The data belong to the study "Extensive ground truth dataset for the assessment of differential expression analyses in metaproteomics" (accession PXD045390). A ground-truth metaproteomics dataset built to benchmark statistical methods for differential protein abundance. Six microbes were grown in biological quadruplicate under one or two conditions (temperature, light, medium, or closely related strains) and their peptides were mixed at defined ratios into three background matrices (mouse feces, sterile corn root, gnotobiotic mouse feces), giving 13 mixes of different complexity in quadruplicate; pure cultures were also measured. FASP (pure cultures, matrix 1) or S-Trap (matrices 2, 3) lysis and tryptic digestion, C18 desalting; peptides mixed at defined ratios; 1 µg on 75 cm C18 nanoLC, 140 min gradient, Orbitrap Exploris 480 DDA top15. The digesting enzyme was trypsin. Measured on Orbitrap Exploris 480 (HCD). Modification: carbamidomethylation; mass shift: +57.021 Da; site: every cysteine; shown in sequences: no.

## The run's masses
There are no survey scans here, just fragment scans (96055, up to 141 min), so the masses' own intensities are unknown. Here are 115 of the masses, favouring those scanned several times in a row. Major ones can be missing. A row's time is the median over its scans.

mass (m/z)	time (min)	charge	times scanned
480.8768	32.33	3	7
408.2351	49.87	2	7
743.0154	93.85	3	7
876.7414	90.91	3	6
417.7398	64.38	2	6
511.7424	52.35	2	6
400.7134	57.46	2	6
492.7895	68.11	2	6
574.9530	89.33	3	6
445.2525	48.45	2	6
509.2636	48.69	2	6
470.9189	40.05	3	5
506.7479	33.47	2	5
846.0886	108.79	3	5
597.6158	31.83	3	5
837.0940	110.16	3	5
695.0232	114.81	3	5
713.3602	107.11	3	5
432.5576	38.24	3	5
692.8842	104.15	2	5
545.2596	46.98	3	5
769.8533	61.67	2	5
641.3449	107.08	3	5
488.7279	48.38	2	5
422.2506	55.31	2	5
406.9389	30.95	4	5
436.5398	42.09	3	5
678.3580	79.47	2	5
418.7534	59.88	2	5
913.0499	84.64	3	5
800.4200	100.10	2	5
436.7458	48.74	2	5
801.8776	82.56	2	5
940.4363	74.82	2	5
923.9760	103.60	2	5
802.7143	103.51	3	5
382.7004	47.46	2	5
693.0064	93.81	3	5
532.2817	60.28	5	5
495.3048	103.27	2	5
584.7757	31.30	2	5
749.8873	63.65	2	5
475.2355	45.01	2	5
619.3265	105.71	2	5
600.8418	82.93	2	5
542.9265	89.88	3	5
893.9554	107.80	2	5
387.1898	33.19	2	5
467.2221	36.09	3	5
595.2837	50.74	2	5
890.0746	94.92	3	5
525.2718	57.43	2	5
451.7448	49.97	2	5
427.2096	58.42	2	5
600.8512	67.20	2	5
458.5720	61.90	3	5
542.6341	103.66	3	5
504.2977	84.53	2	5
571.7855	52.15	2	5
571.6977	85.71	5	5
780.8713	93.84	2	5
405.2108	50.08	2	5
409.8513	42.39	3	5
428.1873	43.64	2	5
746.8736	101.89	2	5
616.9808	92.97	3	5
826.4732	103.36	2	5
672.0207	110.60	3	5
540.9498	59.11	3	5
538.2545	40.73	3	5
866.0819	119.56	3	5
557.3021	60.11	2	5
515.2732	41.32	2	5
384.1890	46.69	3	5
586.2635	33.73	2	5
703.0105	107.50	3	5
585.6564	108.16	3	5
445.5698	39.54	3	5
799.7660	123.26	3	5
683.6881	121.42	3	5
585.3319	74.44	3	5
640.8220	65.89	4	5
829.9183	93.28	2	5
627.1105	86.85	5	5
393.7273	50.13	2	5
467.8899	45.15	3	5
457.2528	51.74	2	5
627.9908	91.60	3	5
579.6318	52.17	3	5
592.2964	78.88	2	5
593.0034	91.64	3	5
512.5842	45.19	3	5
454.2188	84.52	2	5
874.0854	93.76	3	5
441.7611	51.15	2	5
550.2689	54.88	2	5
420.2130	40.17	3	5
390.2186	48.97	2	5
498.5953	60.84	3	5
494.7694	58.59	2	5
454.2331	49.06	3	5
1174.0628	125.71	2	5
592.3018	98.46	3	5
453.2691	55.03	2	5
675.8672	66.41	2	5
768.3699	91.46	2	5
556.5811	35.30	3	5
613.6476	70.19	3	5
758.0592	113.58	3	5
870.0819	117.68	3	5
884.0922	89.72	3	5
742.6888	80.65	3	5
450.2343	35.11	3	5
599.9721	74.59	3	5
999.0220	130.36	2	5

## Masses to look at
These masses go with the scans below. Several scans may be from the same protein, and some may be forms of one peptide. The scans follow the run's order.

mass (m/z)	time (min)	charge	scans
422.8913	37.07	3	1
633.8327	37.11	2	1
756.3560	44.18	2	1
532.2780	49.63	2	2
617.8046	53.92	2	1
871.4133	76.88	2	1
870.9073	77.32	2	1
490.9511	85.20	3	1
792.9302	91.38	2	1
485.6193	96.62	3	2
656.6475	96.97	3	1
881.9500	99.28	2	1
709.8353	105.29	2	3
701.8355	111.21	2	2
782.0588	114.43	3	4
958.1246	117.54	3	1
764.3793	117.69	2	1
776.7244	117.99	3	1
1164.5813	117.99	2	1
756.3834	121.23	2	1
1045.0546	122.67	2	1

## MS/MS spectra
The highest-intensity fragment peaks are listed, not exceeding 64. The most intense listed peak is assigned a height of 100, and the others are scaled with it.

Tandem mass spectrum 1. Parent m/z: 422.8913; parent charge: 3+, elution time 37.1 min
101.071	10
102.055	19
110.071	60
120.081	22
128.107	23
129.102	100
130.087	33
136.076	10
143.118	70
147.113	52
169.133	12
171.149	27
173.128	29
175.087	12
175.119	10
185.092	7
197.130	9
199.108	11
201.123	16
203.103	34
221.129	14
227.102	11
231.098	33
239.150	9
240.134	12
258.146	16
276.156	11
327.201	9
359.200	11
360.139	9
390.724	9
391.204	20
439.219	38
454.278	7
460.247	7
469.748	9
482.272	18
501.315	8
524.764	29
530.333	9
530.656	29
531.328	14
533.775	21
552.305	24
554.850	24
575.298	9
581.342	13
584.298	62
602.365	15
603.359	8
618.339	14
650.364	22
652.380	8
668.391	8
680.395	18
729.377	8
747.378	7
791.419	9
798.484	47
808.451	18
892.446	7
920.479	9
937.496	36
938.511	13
Fragment annotation:
101.071 imm(Q)
102.055 imm(E)
129.102 y(1)-H2O+
130.087 y(1)-NH3+
136.076 imm(Y)
147.113 y(1)+
173.128 a(2)+
201.123 b(2)+
258.146 y(2)-H2O+
276.156 y(2)+
360.139 internal TEE
439.219 y(3)+
460.247 y(7)-H2O++
524.764 y(8)-H2O++
533.775 y(8)++
552.305 y(4)+
575.298 y(9)-H2O++
584.298 y(9)++
680.395 y(5)+
808.451 y(6)+
920.479 y(7)-NH3+
937.496 y(7)+
First choice: VTEEQKIYEK
Reliability: very strong

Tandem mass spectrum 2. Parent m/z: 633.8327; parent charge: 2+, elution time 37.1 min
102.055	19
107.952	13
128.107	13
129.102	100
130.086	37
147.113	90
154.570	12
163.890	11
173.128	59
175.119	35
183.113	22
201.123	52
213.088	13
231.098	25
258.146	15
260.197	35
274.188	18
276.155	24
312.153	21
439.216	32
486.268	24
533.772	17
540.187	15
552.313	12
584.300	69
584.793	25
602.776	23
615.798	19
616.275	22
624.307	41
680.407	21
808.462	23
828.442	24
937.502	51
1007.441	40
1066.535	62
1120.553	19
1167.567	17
The same neutral mass as scan 1, in a different charge state and at about the same time. The peaks in common include scan 1's y(2)+, y(3)+, y(4)+, y(5)+, y(6)+, y(7)+, y(8)++ and y(9)++.
Fragment annotation:
102.055 imm(E)
129.102 y(1)-H2O+
130.086 y(1)-NH3+
147.113 y(1)+
173.128 a(2)+
183.113 b(2)-H2O+
201.123 b(2)+
213.088 internal TE-H2O
231.098 internal TE
258.146 y(2)-H2O+
276.155 y(2)+
312.153 b(3)-H2O+
439.216 y(3)+
533.772 y(8)++
552.313 y(4)+
584.300 y(9)++
680.407 y(5)+
808.462 y(6)+
828.442 b(7)+
937.502 y(7)+
1066.535 y(8)+
1120.553 b(9)+
1167.567 y(9)+
First choice: VTEEQKIYEK
Reliability: very strong

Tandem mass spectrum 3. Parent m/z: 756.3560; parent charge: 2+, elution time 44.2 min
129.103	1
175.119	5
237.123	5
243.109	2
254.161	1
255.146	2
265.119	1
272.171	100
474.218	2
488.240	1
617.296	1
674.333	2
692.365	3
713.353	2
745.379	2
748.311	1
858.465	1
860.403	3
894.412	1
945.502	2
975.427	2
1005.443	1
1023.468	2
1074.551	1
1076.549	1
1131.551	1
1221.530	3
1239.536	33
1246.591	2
Fragment annotation:
175.119 y(1)+
237.123 a(2)+
254.161 y(2)-H2O+
255.146 y(2)-NH3+
265.119 b(2)+
272.171 y(2)+
474.218 internal KETD
488.240 y(4)+
617.296 y(5)+
745.379 y(6)+
748.311 b(7)-H2O+
858.465 y(7)+
894.412 b(8)+
945.502 y(8)+
1005.443 b(9)-H2O+
1023.468 b(9)+
1074.551 y(9)+
1131.551 y(10)+
1221.530 b(11)-H2O+
1239.536 b(11)+
1246.591 y(11)+
First choice: TYDGESLKETDPR isolated at M+1
Reliability: very strong

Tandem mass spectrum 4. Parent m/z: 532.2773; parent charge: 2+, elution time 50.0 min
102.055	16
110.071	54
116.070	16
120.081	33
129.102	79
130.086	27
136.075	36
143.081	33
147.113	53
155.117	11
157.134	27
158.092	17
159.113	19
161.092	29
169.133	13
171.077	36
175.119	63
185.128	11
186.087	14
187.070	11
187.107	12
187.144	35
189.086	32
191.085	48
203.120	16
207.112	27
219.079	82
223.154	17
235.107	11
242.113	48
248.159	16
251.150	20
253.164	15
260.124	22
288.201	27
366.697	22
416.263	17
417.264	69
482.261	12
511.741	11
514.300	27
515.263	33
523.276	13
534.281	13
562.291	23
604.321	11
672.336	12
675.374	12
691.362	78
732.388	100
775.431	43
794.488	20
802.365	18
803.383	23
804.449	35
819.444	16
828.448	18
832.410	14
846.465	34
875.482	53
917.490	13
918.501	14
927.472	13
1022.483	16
Fragment annotation:
102.055 imm(E)
120.081 imm(F)
129.102 y(1)-H2O+
130.086 y(1)-NH3+
147.113 y(1)+
161.092 a(2)+
171.077 b(2)-H2O+
189.086 b(2)+
242.113 b(3)-H2O+
260.124 b(3)+
523.276 parent-H2O++
691.362 b(6)+
804.449 y(6)+
875.482 y(7)+
First choice: TSAFRQPEK
Reliability: very weak
Lower-ranked matches: TSDIQIETR isolated at M+1 [very weak]
Different peptides fit this precursor.

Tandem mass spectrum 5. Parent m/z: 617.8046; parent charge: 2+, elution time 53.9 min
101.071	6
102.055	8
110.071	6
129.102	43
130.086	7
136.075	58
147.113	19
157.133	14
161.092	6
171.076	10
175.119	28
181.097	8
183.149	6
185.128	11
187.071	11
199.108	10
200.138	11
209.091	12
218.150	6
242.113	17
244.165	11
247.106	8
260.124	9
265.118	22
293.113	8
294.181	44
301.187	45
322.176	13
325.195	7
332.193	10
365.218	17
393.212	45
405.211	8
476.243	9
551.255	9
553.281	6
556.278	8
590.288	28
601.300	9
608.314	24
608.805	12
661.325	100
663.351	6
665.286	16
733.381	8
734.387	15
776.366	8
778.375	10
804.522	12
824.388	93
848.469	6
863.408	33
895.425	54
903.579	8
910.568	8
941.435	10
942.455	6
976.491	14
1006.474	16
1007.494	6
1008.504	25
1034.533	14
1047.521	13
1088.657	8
Fragment annotation:
102.055 a(1)+
136.075 imm(Y)
157.133 internal LA-CO
175.119 y(1)+
185.128 internal LA
199.108 a(2)+
209.091 b(2)-H2O+
322.176 b(3)-H2O+
393.212 b(4)-H2O+
405.211 y(3)+
476.243 y(4)+
553.281 y(10)++
556.278 b(5)-H2O+
590.288 y(5)+
608.805 parent-H2O++
661.325 y(6)+
824.388 y(7)+
895.425 y(8)+
1008.504 y(9)+
First choice: EPLAYANATER
Reliability: weak
Lower-ranked matches: EPIAYANATER [weak]
I/L variants: identical fragment masses.

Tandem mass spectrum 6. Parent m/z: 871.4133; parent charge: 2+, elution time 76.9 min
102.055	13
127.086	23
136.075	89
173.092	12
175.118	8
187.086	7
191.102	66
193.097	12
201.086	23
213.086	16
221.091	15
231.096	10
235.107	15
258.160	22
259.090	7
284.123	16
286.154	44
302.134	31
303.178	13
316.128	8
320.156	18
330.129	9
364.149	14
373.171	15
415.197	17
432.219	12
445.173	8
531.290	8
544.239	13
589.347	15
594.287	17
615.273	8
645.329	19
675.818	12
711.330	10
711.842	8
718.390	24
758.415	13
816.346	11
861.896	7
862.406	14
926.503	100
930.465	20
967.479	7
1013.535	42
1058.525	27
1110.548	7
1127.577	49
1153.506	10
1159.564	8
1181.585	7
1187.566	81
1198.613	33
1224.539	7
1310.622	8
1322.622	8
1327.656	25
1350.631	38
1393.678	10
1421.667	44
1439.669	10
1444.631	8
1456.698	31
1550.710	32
Fragment annotation:
102.055 imm(E)
136.075 imm(Y)
173.092 y(2)-H2O+
191.102 y(2)+
193.097 a(2)+
201.086 internal AE
213.086 internal PD
221.091 b(2)+
231.096 internal ET
235.107 internal YA
302.134 y(3)-H2O+
320.156 b(3)+
364.149 internal AEY
373.171 y(4)-H2O+
589.347 b(5)+
594.287 b(11)++
675.818 b(12)++
711.330 b(13)++
718.390 b(6)+
861.896 parent-H2O++
862.406 parent-H2O++ M+1
930.465 b(8)+
1058.525 b(10)+
1187.566 b(11)+
1350.631 b(12)+
1393.678 a(13)+
1421.667 b(13)+
1550.710 b(14)+
First choice: GYVLREPDGAEYAETA isolated at M+1
Reliability: very strong

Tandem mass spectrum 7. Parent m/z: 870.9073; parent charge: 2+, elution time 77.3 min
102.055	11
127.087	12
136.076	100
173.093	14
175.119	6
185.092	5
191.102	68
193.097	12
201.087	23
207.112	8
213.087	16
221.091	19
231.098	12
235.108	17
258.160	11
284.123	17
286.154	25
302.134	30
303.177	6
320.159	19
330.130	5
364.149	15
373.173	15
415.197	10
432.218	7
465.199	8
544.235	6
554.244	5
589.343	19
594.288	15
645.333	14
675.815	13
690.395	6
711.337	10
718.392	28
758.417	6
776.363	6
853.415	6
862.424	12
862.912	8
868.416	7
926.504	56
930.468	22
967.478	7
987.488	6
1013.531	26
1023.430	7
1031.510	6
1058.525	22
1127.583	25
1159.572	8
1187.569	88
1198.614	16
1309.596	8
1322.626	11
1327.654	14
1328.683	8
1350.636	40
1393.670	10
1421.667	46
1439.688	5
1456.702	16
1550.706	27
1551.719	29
Fragment annotation:
102.055 imm(E)
136.076 imm(Y)
173.093 y(2)-H2O+
185.092 internal PD-CO
191.102 y(2)+
193.097 a(2)+
201.087 internal AE
207.112 internal YA-CO
213.087 internal PD
221.091 b(2)+
231.098 internal ET
235.108 internal YA
302.134 y(3)-H2O+
320.159 b(3)+
364.149 internal AEY
373.173 y(4)-H2O+
465.199 internal YAET
554.244 y(5)+
589.343 b(5)+
594.288 b(11)++
675.815 b(12)++
690.395 a(6)+
711.337 b(13)++
718.392 b(6)+
930.468 b(8)+
987.488 b(9)+
1023.430 y(10)+
1058.525 b(10)+
1159.572 a(11)+
1187.569 b(11)+
1350.636 b(12)+
1393.670 a(13)+
1421.667 b(13)+
1550.706 b(14)+
1551.719 b(14)+ M+1
First choice: GYVLREPDGAEYAETA
Reliability: very strong

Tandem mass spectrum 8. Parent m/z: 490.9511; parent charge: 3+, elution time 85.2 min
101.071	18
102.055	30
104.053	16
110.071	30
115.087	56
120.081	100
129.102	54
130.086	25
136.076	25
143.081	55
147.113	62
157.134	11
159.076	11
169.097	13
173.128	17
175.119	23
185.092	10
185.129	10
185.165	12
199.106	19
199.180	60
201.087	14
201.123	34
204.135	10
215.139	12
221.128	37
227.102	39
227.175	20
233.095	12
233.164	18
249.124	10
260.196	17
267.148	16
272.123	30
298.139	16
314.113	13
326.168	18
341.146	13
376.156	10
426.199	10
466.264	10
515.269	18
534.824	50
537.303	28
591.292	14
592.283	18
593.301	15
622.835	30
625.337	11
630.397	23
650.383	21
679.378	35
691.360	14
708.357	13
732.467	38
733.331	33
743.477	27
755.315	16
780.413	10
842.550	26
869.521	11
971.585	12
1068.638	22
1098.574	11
Fragment annotation:
102.055 imm(E)
104.053 imm(M)
110.071 imm(H)
129.102 y(1)-H2O+
130.086 y(1)-NH3+
136.076 imm(Y)
147.113 y(1)+
199.180 a(2)+
227.175 b(2)+
260.196 y(2)+
466.264 b(8)-H2O++
622.835 y(10)++
679.378 y(11)++
732.467 y(6)+
869.521 y(7)+
First choice: LLM[+15.9949]EVHPIYVLK
Reliability: very strong
Apparently also in the isolation window: AAEMPEVIDVIKR (3+, m/z 490.94): b(2)+ 143.081, y(1)+ 175.119, b(3)+ 272.123, y(6)+ 743.477, y(8)+ 971.585, y(9)+ 1068.638

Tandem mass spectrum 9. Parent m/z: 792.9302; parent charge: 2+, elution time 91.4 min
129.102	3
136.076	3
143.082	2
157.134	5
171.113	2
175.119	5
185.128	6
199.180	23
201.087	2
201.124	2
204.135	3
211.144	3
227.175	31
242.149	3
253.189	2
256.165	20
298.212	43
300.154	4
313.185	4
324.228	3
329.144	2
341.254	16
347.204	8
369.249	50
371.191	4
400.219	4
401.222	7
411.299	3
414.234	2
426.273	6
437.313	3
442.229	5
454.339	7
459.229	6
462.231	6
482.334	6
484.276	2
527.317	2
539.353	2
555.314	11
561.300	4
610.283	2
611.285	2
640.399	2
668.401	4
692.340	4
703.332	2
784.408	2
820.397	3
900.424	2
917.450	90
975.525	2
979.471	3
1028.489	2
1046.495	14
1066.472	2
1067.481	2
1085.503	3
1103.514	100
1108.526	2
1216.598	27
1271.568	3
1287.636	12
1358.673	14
Fragment annotation:
143.082 internal AA
157.134 internal LA-CO
171.113 internal IG
175.119 y(1)+
185.128 internal LA
199.180 a(2)+
227.175 b(2)+
242.149 internal AIG
256.165 internal LAA
298.212 b(3)+
300.154 internal IGE
313.185 internal AAIG
341.254 a(4)+
347.204 y(3)+
369.249 b(4)+
371.191 internal AIGE
454.339 a(5)+
459.229 y(8)++
462.231 y(4)+
482.334 b(5)+
539.353 b(6)+
561.300 y(5)+
640.399 a(7)+
668.401 b(7)+
692.340 y(6)+
784.408 parent-NH3++
820.397 y(7)+
900.424 y(8)-NH3+
917.450 y(8)+
1028.489 y(9)-H2O+
1046.495 y(9)+
1085.503 y(10)-H2O+
1103.514 y(10)+
1216.598 y(11)+
1287.636 y(12)+
1358.673 y(13)+
First choice: LLAAIGEPQMVDTAR
Reliability: strong

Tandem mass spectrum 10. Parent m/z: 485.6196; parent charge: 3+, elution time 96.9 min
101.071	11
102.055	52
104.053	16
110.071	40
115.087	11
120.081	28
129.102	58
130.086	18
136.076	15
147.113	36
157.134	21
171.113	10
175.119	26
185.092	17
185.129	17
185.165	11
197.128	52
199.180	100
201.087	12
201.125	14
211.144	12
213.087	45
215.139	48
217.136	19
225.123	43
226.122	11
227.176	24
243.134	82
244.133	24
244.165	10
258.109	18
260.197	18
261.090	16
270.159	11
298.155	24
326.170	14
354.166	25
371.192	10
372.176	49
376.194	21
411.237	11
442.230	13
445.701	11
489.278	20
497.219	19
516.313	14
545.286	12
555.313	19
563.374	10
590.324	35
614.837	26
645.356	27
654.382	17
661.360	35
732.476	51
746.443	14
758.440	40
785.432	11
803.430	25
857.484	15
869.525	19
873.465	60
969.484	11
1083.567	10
Against scan 8, this peptide measures about 15.99 Da lighter. Recurring here: that scan's b(2)+, y(1)+, y(2)+ and y(7)+. Shifted by that mass, divided by the ion's charge: that scan's y(10)++ to 614.837.
Fragment annotation:
102.055 imm(E)
104.053 imm(M)
110.071 imm(H)
129.102 y(1)-H2O+
130.086 y(1)-NH3+
136.076 imm(Y)
147.113 y(1)+
199.180 a(2)+
227.176 b(2)+
260.197 y(2)+
497.219 internal MEVH
614.837 y(10)++
869.525 y(7)+
First choice: LLMEVHPIYVLK
Reliability: strong
Apparently also in the isolation window: IADAALVAAATLSNR (3+, m/z 486.27): y(1)+ 175.119, b(2)+ 185.129, b(4)+ 371.192, y(3)+ 376.194, b(5)+ 442.230, y(4)+ 489.278, b(6)+ 555.313, y(5)+ 590.324, b(7)+ 654.382, y(6)+ 661.360

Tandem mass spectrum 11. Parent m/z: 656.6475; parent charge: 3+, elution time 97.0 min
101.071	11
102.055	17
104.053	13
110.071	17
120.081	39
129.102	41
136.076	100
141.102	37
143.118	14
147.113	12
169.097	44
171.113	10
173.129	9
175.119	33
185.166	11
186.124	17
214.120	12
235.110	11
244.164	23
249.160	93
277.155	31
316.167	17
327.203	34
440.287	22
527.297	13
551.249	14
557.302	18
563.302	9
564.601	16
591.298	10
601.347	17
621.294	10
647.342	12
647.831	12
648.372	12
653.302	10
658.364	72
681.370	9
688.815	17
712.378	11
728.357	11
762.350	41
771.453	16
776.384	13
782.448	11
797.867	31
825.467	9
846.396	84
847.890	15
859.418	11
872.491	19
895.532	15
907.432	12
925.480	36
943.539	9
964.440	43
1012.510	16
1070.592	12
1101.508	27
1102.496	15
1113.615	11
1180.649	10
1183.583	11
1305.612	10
Fragment annotation:
102.055 imm(E)
104.053 imm(M)
110.071 imm(H)
120.081 imm(F)
136.076 imm(Y)
141.102 internal PA-CO
169.097 internal PA
175.119 y(1)+
249.160 a(2)+
277.155 b(2)+
316.167 internal PAF
551.249 y(9)++
564.601 y(15)+++
647.342 y(5)+
653.302 y(11)++
688.815 y(12)++
762.350 y(13)++
776.384 y(6)+
797.867 y(14)++
846.396 y(15)++
907.432 y(7)+
964.440 y(8)+
1101.508 y(9)+
1305.612 y(11)+
First choice: IYPAFAGFHGMEETIER
Reliability: very strong

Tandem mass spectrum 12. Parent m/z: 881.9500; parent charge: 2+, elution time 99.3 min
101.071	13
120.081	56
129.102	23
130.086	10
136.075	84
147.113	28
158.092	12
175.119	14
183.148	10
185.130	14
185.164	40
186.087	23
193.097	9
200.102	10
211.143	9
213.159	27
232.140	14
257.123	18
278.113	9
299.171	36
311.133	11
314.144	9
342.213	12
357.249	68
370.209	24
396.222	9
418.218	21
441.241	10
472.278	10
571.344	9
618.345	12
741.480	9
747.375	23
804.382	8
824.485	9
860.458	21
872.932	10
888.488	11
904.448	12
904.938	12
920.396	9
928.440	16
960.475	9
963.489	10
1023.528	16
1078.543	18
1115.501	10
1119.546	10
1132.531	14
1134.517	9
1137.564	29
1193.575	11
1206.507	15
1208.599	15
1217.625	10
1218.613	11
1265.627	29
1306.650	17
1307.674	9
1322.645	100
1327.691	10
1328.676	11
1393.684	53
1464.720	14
Fragment annotation:
136.075 imm(Y)
158.092 y(1)-NH3+
175.119 y(1)+
185.130 b(2)+
186.087 internal AN
200.102 internal AAG
232.140 y(2)+
257.123 internal ANA
278.113 internal NY
299.171 b(3)+
314.144 internal NAAG
342.213 a(4)+
370.209 b(4)+
418.218 y(3)+
441.241 b(5)+
747.375 y(6)+
860.458 y(7)+
872.932 parent-H2O++
1023.528 y(8)+
1119.546 y(9)-H2O+
1137.564 y(9)+
1208.599 y(10)+
1265.627 y(11)+
1322.645 y(12)+
1393.684 y(13)+
1464.720 y(14)+
First choice: LANAAGGANYIETVWGR
Reliability: very strong

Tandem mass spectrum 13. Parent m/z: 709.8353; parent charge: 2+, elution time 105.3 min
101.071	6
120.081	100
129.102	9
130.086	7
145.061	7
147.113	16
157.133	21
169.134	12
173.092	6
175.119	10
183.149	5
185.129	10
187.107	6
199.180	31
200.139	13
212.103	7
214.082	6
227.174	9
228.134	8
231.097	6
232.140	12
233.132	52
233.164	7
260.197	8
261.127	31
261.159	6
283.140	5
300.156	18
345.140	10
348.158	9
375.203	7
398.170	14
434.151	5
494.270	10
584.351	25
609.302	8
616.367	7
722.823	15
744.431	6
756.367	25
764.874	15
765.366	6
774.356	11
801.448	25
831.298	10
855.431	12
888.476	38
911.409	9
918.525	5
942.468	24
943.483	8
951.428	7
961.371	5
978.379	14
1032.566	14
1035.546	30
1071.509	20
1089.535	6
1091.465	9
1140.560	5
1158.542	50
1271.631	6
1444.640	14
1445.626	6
Fragment annotation:
120.081 imm(F)
175.119 y(1)+
233.132 a(2)+
261.127 b(2)+
348.158 b(3)+
494.270 y(4)+
609.302 y(5)+
756.367 y(6)+
855.431 y(7)+
942.468 y(8)+
1071.509 y(9)+
1158.542 y(10)+
1271.631 y(11)+
First choice: M[+15.9949]LSESVFDAFTR
Reliability: very strong
Apparently also in the isolation window: GSSSDPNADFLFSGQQEVLK (3+, m/z 709.34): b(2)+ 145.061, y(1)+ 147.113, y(2)+ 260.197, b(5)+ 434.151, y(5)+ 616.367, y(7)+ 801.448, y(8)+ 888.476, b(10)+ 978.379, y(9)+ 1035.546, b(11)+ 1091.465

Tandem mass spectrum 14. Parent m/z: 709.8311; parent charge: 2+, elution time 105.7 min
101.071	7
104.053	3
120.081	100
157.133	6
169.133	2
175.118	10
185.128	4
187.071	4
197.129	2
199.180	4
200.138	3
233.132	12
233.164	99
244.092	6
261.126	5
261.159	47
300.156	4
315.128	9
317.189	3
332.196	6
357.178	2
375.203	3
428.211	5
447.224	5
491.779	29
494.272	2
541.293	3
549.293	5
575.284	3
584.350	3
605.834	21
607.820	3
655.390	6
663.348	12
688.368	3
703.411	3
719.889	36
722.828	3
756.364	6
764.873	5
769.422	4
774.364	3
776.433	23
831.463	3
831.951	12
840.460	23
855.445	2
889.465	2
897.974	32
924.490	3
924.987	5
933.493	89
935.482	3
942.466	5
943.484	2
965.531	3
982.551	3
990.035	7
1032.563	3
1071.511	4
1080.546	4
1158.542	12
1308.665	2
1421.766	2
The same precursor as scan 13 and at about the same time. The peaks in common include scan 13's b(2)+, y(1)+, y(4)+, y(6)+, y(7)+, y(8)+, y(9)+ and y(10)+.
Fragment annotation:
104.053 imm(M)
120.081 imm(F)
175.118 y(1)+
197.129 b(2)-CH4SO+
233.132 a(2)+
261.126 b(2)+
494.272 y(4)+
756.364 y(6)+
855.445 y(7)+
942.466 y(8)+
1071.511 y(9)+
1158.542 y(10)+
First choice: M[+15.9949]LSESVFDAFTR
Reliability: very strong
Apparently also in the isolation window: FLADQILDIDGRNPQLAAR (3+, m/z 709.38): b(2)+ 261.159, b(3)+ 332.196, b(4)+ 447.224, b(5)+ 575.284, y(6)+ 655.390, b(6)+ 688.368, y(9)+ 982.551

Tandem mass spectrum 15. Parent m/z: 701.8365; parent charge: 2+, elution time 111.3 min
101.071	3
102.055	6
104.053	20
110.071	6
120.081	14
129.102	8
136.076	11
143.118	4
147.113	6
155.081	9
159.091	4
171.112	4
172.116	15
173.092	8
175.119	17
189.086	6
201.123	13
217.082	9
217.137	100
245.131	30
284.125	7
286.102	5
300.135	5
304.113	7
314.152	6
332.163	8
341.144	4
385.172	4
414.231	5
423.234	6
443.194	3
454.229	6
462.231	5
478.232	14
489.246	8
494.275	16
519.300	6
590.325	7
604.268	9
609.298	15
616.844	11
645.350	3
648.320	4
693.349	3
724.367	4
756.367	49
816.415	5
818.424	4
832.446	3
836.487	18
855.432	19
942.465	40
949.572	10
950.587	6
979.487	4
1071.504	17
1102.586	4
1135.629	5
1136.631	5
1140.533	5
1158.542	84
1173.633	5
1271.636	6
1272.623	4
Against scan 14, this peptide measures about 15.99 Da lighter. The peaks in common include that scan's y(1)+, y(4)+, y(6)+, y(7)+, y(8)+, y(9)+ and y(10)+. Shifted by that mass: that scan's b(2)+ to 245.131.
Fragment annotation:
102.055 imm(E)
104.053 imm(M)
120.081 imm(F)
175.119 y(1)+
189.086 internal SE-CO
201.123 internal LS
217.082 internal SE
217.137 a(2)+
245.131 b(2)+
286.102 internal SES-H2O
304.113 internal SES
314.152 b(3)-H2O+
332.163 b(3)+
423.234 y(3)+
443.194 b(4)-H2O+
494.275 y(4)+
609.298 y(5)+
756.367 y(6)+
855.432 y(7)+
942.465 y(8)+
1071.504 y(9)+
1140.533 y(10)-H2O+
1158.542 y(10)+
First choice: MLSESVFDAFTR
Reliability: very strong
Apparently also in the isolation window: LGPGEIGFITASIK (2+, m/z 701.90): y(1)+ 147.113, b(2)+ 171.112, b(5)+ 454.229, y(8)+ 836.487, y(9)+ 949.572, y(11)+ 1135.629

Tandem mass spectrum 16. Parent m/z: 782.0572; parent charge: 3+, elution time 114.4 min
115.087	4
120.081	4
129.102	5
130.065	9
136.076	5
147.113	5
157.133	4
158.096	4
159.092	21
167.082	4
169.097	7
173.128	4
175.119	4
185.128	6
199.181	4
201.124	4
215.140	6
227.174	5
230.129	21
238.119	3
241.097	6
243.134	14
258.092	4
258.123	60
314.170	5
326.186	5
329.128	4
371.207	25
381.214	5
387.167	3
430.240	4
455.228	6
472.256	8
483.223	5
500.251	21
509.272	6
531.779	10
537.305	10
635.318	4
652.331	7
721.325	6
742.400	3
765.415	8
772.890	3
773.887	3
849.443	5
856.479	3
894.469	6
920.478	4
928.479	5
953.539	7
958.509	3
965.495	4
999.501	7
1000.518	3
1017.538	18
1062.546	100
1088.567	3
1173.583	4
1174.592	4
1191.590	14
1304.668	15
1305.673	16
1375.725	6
Fragment annotation:
175.119 y(1)+
199.181 a(2)+
227.174 b(2)+
509.272 y(9)++
635.318 y(5)+
742.400 b(7)+
849.443 y(7)+
920.478 y(8)+
928.479 b(9)+
953.539 y(9)-CH4SO+
999.501 b(10)+
1000.518 y(9)-NH3+
1017.538 y(9)+
1088.567 y(10)+
First choice: LIEGSELADAPCAPATLEM[+15.9949]LAR
Reliability: strong
Apparently also in the isolation window: WALEPAEIDGVSFK (2+, m/z 781.40): y(1)+ 147.113, b(2)+ 258.123, b(3)+ 371.207, y(3)+ 381.214, b(4)+ 500.251, y(5)+ 537.305, y(6)+ 652.331, y(7)+ 765.415, y(9)+ 965.495, y(10)+ 1062.546, y(11)+ 1191.590, y(12)+ 1304.668

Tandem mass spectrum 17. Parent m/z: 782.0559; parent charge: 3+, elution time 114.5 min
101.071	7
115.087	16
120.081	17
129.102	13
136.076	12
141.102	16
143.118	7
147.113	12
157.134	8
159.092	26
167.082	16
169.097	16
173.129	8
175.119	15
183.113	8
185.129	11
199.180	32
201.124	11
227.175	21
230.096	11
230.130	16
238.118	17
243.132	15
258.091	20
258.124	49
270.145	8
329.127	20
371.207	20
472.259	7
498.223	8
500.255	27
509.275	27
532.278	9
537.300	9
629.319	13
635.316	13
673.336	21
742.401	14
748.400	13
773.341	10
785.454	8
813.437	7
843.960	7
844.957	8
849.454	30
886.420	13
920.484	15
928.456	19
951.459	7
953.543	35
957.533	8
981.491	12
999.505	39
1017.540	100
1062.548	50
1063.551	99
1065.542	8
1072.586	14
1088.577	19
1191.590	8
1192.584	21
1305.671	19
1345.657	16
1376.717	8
The same precursor as scan 16 and at about the same time. Recurring here: that scan's b(10)+, y(1)+, y(5)+, y(7)+, y(8)+, y(9)+, y(9)++ and y(10)+.
Fragment annotation:
175.119 y(1)+
199.180 a(2)+
227.175 b(2)+
270.145 internal PAT
329.127 internal APC
509.275 y(9)++
629.319 b(6)+
635.316 y(5)+
673.336 y(12)++
742.401 b(7)+
748.400 y(6)+
785.454 y(7)-CH4SO+
813.437 b(8)+
849.454 y(7)+
920.484 y(8)+
928.456 b(9)+
953.543 y(9)-CH4SO+
981.491 b(10)-H2O+
999.505 b(10)+
1017.540 y(9)+
1088.577 y(10)+
1345.657 y(12)+
First choice: LIEGSELADAPCAPATLEM[+15.9949]LAR
Reliability: very strong
Apparently also in the isolation window: WALEPAEIDGVSFK (2+, m/z 781.40): y(1)+ 147.113, b(2)+ 258.124, b(3)+ 371.207, y(5)+ 537.300, y(10)+ 1062.548, y(11)+ 1191.590

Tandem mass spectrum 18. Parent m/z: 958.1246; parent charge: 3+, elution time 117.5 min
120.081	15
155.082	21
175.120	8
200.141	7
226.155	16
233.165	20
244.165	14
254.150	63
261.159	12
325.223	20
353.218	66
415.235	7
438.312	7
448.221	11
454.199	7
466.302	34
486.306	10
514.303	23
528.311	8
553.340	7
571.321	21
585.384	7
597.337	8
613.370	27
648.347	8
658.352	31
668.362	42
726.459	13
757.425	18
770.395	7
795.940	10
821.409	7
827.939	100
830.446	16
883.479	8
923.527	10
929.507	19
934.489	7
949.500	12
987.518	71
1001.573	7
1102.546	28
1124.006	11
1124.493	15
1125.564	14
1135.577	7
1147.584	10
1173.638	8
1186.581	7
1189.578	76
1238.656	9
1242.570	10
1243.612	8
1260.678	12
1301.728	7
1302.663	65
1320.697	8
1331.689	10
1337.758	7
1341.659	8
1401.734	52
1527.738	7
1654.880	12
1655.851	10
Fragment annotation:
120.081 imm(F)
175.120 y(1)+
571.321 y(5)+
658.352 y(6)+
757.425 y(7)+
770.395 b(8)+
883.479 b(9)+
929.507 y(9)+
1189.578 y(22)++
1242.570 b(12)+
1341.659 b(13)+
First choice: APAPASFQIEDDVGEGPDFTAVSPGELR
Reliability: strong
Apparently also in the isolation window: FLPGVVISDPELTVGM[+15.9949]PK (2+, m/z 958.02): y(2)+ 244.165, b(2)+ 261.159, b(4)+ 415.235, b(5)+ 514.303, y(6)+ 648.347, b(7)+ 726.459, y(9)+ 987.518, y(10)+ 1102.546, y(12)+ 1302.663, y(13)+ 1401.734, y(16)+ 1654.880

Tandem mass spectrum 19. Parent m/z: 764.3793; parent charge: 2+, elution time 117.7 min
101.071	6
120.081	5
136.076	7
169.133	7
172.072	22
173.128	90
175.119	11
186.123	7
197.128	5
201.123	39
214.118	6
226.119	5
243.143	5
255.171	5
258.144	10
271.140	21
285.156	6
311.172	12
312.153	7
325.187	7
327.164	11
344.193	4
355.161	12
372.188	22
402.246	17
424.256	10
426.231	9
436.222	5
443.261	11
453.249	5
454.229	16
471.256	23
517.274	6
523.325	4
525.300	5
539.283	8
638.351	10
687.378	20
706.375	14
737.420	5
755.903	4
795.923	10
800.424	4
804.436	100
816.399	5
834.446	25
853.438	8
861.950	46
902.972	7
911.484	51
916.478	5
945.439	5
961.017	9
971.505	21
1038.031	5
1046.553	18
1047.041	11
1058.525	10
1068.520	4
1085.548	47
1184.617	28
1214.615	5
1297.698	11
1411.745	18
Fragment annotation:
101.071 imm(Q)
120.081 imm(F)
816.399 y(6)+
945.439 y(7)+
1058.525 y(8)+
1214.615 y(10)+
First choice: ANQGVLEFVEM[+15.9949]FK
Reliability: strong
Apparently also in the isolation window: SLGNVVDPVNLVNHFGLDQVR (3+, m/z 764.75): y(1)+ 175.119, b(2)+ 201.123, b(3)+ 258.144, b(4)+ 372.188, y(3)+ 402.246, b(5)+ 471.256, y(4)+ 517.274, y(6)+ 687.378, y(7)+ 834.446, y(8)+ 971.505, y(9)+ 1085.548, y(10)+ 1184.617, y(11)+ 1297.698, y(12)+ 1411.745

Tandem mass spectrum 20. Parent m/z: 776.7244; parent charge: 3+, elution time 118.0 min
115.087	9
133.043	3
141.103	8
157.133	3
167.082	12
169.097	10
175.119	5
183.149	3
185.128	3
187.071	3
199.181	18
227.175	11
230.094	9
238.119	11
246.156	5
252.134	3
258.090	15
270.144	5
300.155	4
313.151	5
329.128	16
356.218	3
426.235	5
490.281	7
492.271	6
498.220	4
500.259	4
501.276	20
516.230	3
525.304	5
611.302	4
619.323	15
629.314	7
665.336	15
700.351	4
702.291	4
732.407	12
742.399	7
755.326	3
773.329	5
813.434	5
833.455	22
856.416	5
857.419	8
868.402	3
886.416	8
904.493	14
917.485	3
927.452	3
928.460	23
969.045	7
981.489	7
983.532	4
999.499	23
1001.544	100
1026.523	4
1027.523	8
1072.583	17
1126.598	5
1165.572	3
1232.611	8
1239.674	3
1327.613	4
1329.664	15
Compared with scan 17, this peptide measures about 15.99 Da lighter. Shared peaks include that scan's b(2)+, b(6)+, b(7)+, b(8)+, b(9)+, b(10)+ and y(1)+. Moved by the same mass: scan 17's y(5)+ to 619.323, y(6)+ to 732.407, y(7)+ to 833.455, y(8)+ to 904.493, y(9)+ to 1001.544.
Fragment annotation:
133.043 imm(C(cam))
141.103 internal AP-CO
157.133 internal LA-CO
169.097 internal AP
175.119 y(1)+
185.128 internal LA
187.071 internal EG
199.181 a(2)+
227.175 b(2)+
230.094 internal PC-CO
246.156 y(2)+
252.134 internal PAT-H2O
258.090 internal PC
270.144 internal PAT
300.155 internal IEG
329.128 internal APC
356.218 b(3)+
490.281 y(4)+
492.271 y(9)-H2O++
501.276 y(9)++
611.302 b(6)-H2O+
619.323 y(5)+
629.314 b(6)+
665.336 y(12)++
732.407 y(6)+
742.399 b(7)+
813.434 b(8)+
833.455 y(7)+
904.493 y(8)+
928.460 b(9)+
981.489 b(10)-H2O+
983.532 y(9)-H2O+
999.499 b(10)+
1001.544 y(9)+
1072.583 y(10)+
1232.611 y(11)+
1327.613 b(13)+
1329.664 y(12)+
First choice: LIEGSELADAPCAPATLEMLAR
Reliability: very strong

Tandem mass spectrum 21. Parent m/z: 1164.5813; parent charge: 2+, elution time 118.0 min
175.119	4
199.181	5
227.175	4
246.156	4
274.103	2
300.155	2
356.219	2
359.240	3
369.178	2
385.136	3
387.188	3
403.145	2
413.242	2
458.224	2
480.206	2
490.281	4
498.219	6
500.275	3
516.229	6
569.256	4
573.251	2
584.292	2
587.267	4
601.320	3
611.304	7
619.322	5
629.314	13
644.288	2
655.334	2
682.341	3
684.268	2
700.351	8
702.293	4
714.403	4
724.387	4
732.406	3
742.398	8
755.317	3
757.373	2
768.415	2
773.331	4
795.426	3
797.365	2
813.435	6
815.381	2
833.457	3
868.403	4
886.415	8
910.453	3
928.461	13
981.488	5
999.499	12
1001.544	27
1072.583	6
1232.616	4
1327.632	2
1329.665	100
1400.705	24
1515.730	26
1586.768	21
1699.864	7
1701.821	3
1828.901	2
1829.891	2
The same neutral mass as scan 20, at another charge and at about the same time. Shared peaks include that scan's y(4)+, y(5)+, y(6)+, y(7)+, y(9)+, y(10)+, y(11)+ and y(12)+.
Fragment annotation:
175.119 y(1)+
199.181 a(2)+
227.175 b(2)+
246.156 y(2)+
274.103 internal EGS
300.155 internal IEG
356.219 b(3)+
359.240 y(3)+
387.188 internal IEGS
403.145 internal EGSE
413.242 b(4)+
490.281 y(4)+
500.275 b(5)+
601.320 a(6)+
611.304 b(6)-H2O+
619.322 y(5)+
629.314 b(6)+
714.403 y(6)-H2O+
724.387 b(7)-H2O+
732.406 y(6)+
742.398 b(7)+
795.426 b(8)-H2O+
813.435 b(8)+
833.457 y(7)+
910.453 b(9)-H2O+
928.461 b(9)+
981.488 b(10)-H2O+
999.499 b(10)+
1001.544 y(9)+
1072.583 y(10)+
1232.616 y(11)+
1327.632 b(13)+
1329.665 y(12)+
1400.705 y(13)+
1515.730 y(14)+
1586.768 y(15)+
1699.864 y(16)+
1828.901 y(17)+
1829.891 y(17)+ M+1
First choice: LIEGSELADAPCAPATLEMLAR
Reliability: very strong

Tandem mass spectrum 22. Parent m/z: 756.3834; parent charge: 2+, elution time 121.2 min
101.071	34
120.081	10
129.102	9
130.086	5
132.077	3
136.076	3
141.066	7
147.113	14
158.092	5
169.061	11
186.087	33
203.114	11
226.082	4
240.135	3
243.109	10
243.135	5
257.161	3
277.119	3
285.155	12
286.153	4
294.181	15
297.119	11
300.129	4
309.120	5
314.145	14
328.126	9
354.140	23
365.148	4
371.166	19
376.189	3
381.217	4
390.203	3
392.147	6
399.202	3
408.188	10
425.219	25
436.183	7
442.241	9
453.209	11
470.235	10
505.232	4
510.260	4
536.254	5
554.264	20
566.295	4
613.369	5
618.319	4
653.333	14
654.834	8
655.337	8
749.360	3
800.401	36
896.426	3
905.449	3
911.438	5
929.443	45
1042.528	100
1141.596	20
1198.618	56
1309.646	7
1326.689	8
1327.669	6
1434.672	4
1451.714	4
Against scan 19, this peptide measures about 15.99 Da lighter. Moved by the same mass: that scan's y(6)+ to 800.401, y(7)+ to 929.443, y(8)+ to 1042.528, y(10)+ to 1198.618.
Fragment annotation:
101.071 imm(Q)
120.081 imm(F)
129.102 y(1)-H2O+
130.086 y(1)-NH3+
147.113 y(1)+
158.092 a(2)+
169.061 b(2)-NH3+
186.087 b(2)+
243.109 internal NQ
243.135 internal LE
277.119 internal EF
285.155 internal QGV
286.153 a(3)+
294.181 y(2)+
297.119 b(3)-NH3+
300.129 internal NQG
314.145 b(3)+
354.140 b(4)-NH3+
371.166 b(4)+
376.189 internal EFV
390.203 internal LEF
425.219 y(3)+
442.241 a(5)+
453.209 b(5)-NH3+
470.235 b(5)+
505.232 internal EFVE
536.254 y(4)-H2O+
554.264 y(4)+
566.295 b(6)-NH3+
653.333 y(5)+
654.834 y(11)-H2O++
655.337 y(11)-H2O++ M+1
800.401 y(6)+
911.438 y(7)-H2O+
929.443 y(7)+
1042.528 y(8)+
1141.596 y(9)+
1198.618 y(10)+
1309.646 y(11)-NH3+
First choice: ANQGVLEFVEMFK
Reliability: very strong

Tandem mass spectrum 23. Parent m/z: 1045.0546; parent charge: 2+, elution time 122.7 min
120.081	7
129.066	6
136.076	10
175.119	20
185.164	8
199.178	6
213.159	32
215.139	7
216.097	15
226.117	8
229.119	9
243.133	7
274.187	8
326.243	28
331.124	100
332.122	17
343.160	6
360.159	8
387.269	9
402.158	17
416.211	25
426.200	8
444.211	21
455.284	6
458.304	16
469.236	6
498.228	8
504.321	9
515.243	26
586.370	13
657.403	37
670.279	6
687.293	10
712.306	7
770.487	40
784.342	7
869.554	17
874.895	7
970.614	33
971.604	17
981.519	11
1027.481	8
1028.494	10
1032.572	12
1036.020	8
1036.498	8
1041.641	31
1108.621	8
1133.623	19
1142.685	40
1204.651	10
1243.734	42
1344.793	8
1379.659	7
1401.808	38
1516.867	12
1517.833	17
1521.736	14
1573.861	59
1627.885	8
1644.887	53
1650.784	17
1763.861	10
Fragment annotation:
129.066 internal AG
175.119 y(1)+
185.164 internal VL-CO
213.159 internal VL
216.097 b(2)+
229.119 internal DI
274.187 y(2)+
331.124 b(3)+
343.160 internal NDI
387.269 y(3)+
416.211 a(4)+
426.200 b(4)-H2O+
444.211 b(4)+
458.304 y(4)+
515.243 b(5)+
586.370 y(5)+
657.403 y(6)+
687.293 b(7)+
770.487 y(7)+
869.554 y(8)+
1041.641 y(10)+
1142.685 y(11)+
1243.734 y(12)+
1344.793 y(13)+
1401.808 y(14)+
1573.861 y(16)+
1644.887 y(17)+
First choice: TNDIAGDGTTTATVLAQAIVR isolated at M+1
Reliability: strong

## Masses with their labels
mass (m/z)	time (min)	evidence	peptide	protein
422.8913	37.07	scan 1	VTEEQKIYEK	prkA
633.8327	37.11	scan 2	VTEEQKIYEK	prkA
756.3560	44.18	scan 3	TYDGESLKETDPR isolated at M+1	prkA
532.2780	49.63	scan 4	TSAFRQPEK (only a guess)	-
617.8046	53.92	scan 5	EPLAYANATER (I or L uncertain)	prkA
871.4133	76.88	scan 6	GYVLREPDGAEYAETA isolated at M+1	Cell cycle response regulator CtrA (Q1MCT2)
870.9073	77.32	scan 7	GYVLREPDGAEYAETA	Cell cycle response regulator CtrA (Q1MCT2)
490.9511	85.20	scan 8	LLM[+15.9949]EVHPIYVLK	prkA
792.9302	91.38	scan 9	LLAAIGEPQMVDTAR	prkA
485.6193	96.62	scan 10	LLMEVHPIYVLK	prkA
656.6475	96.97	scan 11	IYPAFAGFHGMEETIER	prkA
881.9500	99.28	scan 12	LANAAGGANYIETVWGR	Cell cycle response regulator CtrA (Q1MCT2)
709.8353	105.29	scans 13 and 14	M[+15.9949]LSESVFDAFTR	prkA
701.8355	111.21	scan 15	MLSESVFDAFTR	prkA
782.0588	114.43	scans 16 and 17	LIEGSELADAPCAPATLEM[+15.9949]LAR	prkA
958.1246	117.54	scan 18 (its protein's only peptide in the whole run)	APAPASFQIEDDVGEGPDFTAVSPGELR	Uncharacterized protein (Q1MAP4) (rests on one peptide)
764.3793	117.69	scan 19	ANQGVLEFVEM[+15.9949]FK	prkA
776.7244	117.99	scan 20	LIEGSELADAPCAPATLEMLAR	prkA
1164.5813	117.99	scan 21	LIEGSELADAPCAPATLEMLAR	prkA
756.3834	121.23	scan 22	ANQGVLEFVEMFK	prkA
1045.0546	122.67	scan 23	TNDIAGDGTTTATVLAQAIVR isolated at M+1	groEL1 (or a close relative)

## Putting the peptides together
- Scans 1, 2, 3, 5, 8, 9, 10, 11, 13, 14, 15, 16, 17, 19, 20, 21 and 22: 9 peptides of PrkA protein kinase (prkA, Q1ME64, Rhizobium johnstonii). These scans cover residues 1-12, 34-59, 74-90, 128-139, 257-269, 338-369 and 390-402 of its 647 residues.
- Scans 6, 7 and 12: 2 peptides of Cell cycle response regulator CtrA (RL3758, Q1MCT2, Rhizobium johnstonii). These scans cover residues 201-233 of its 233 residues.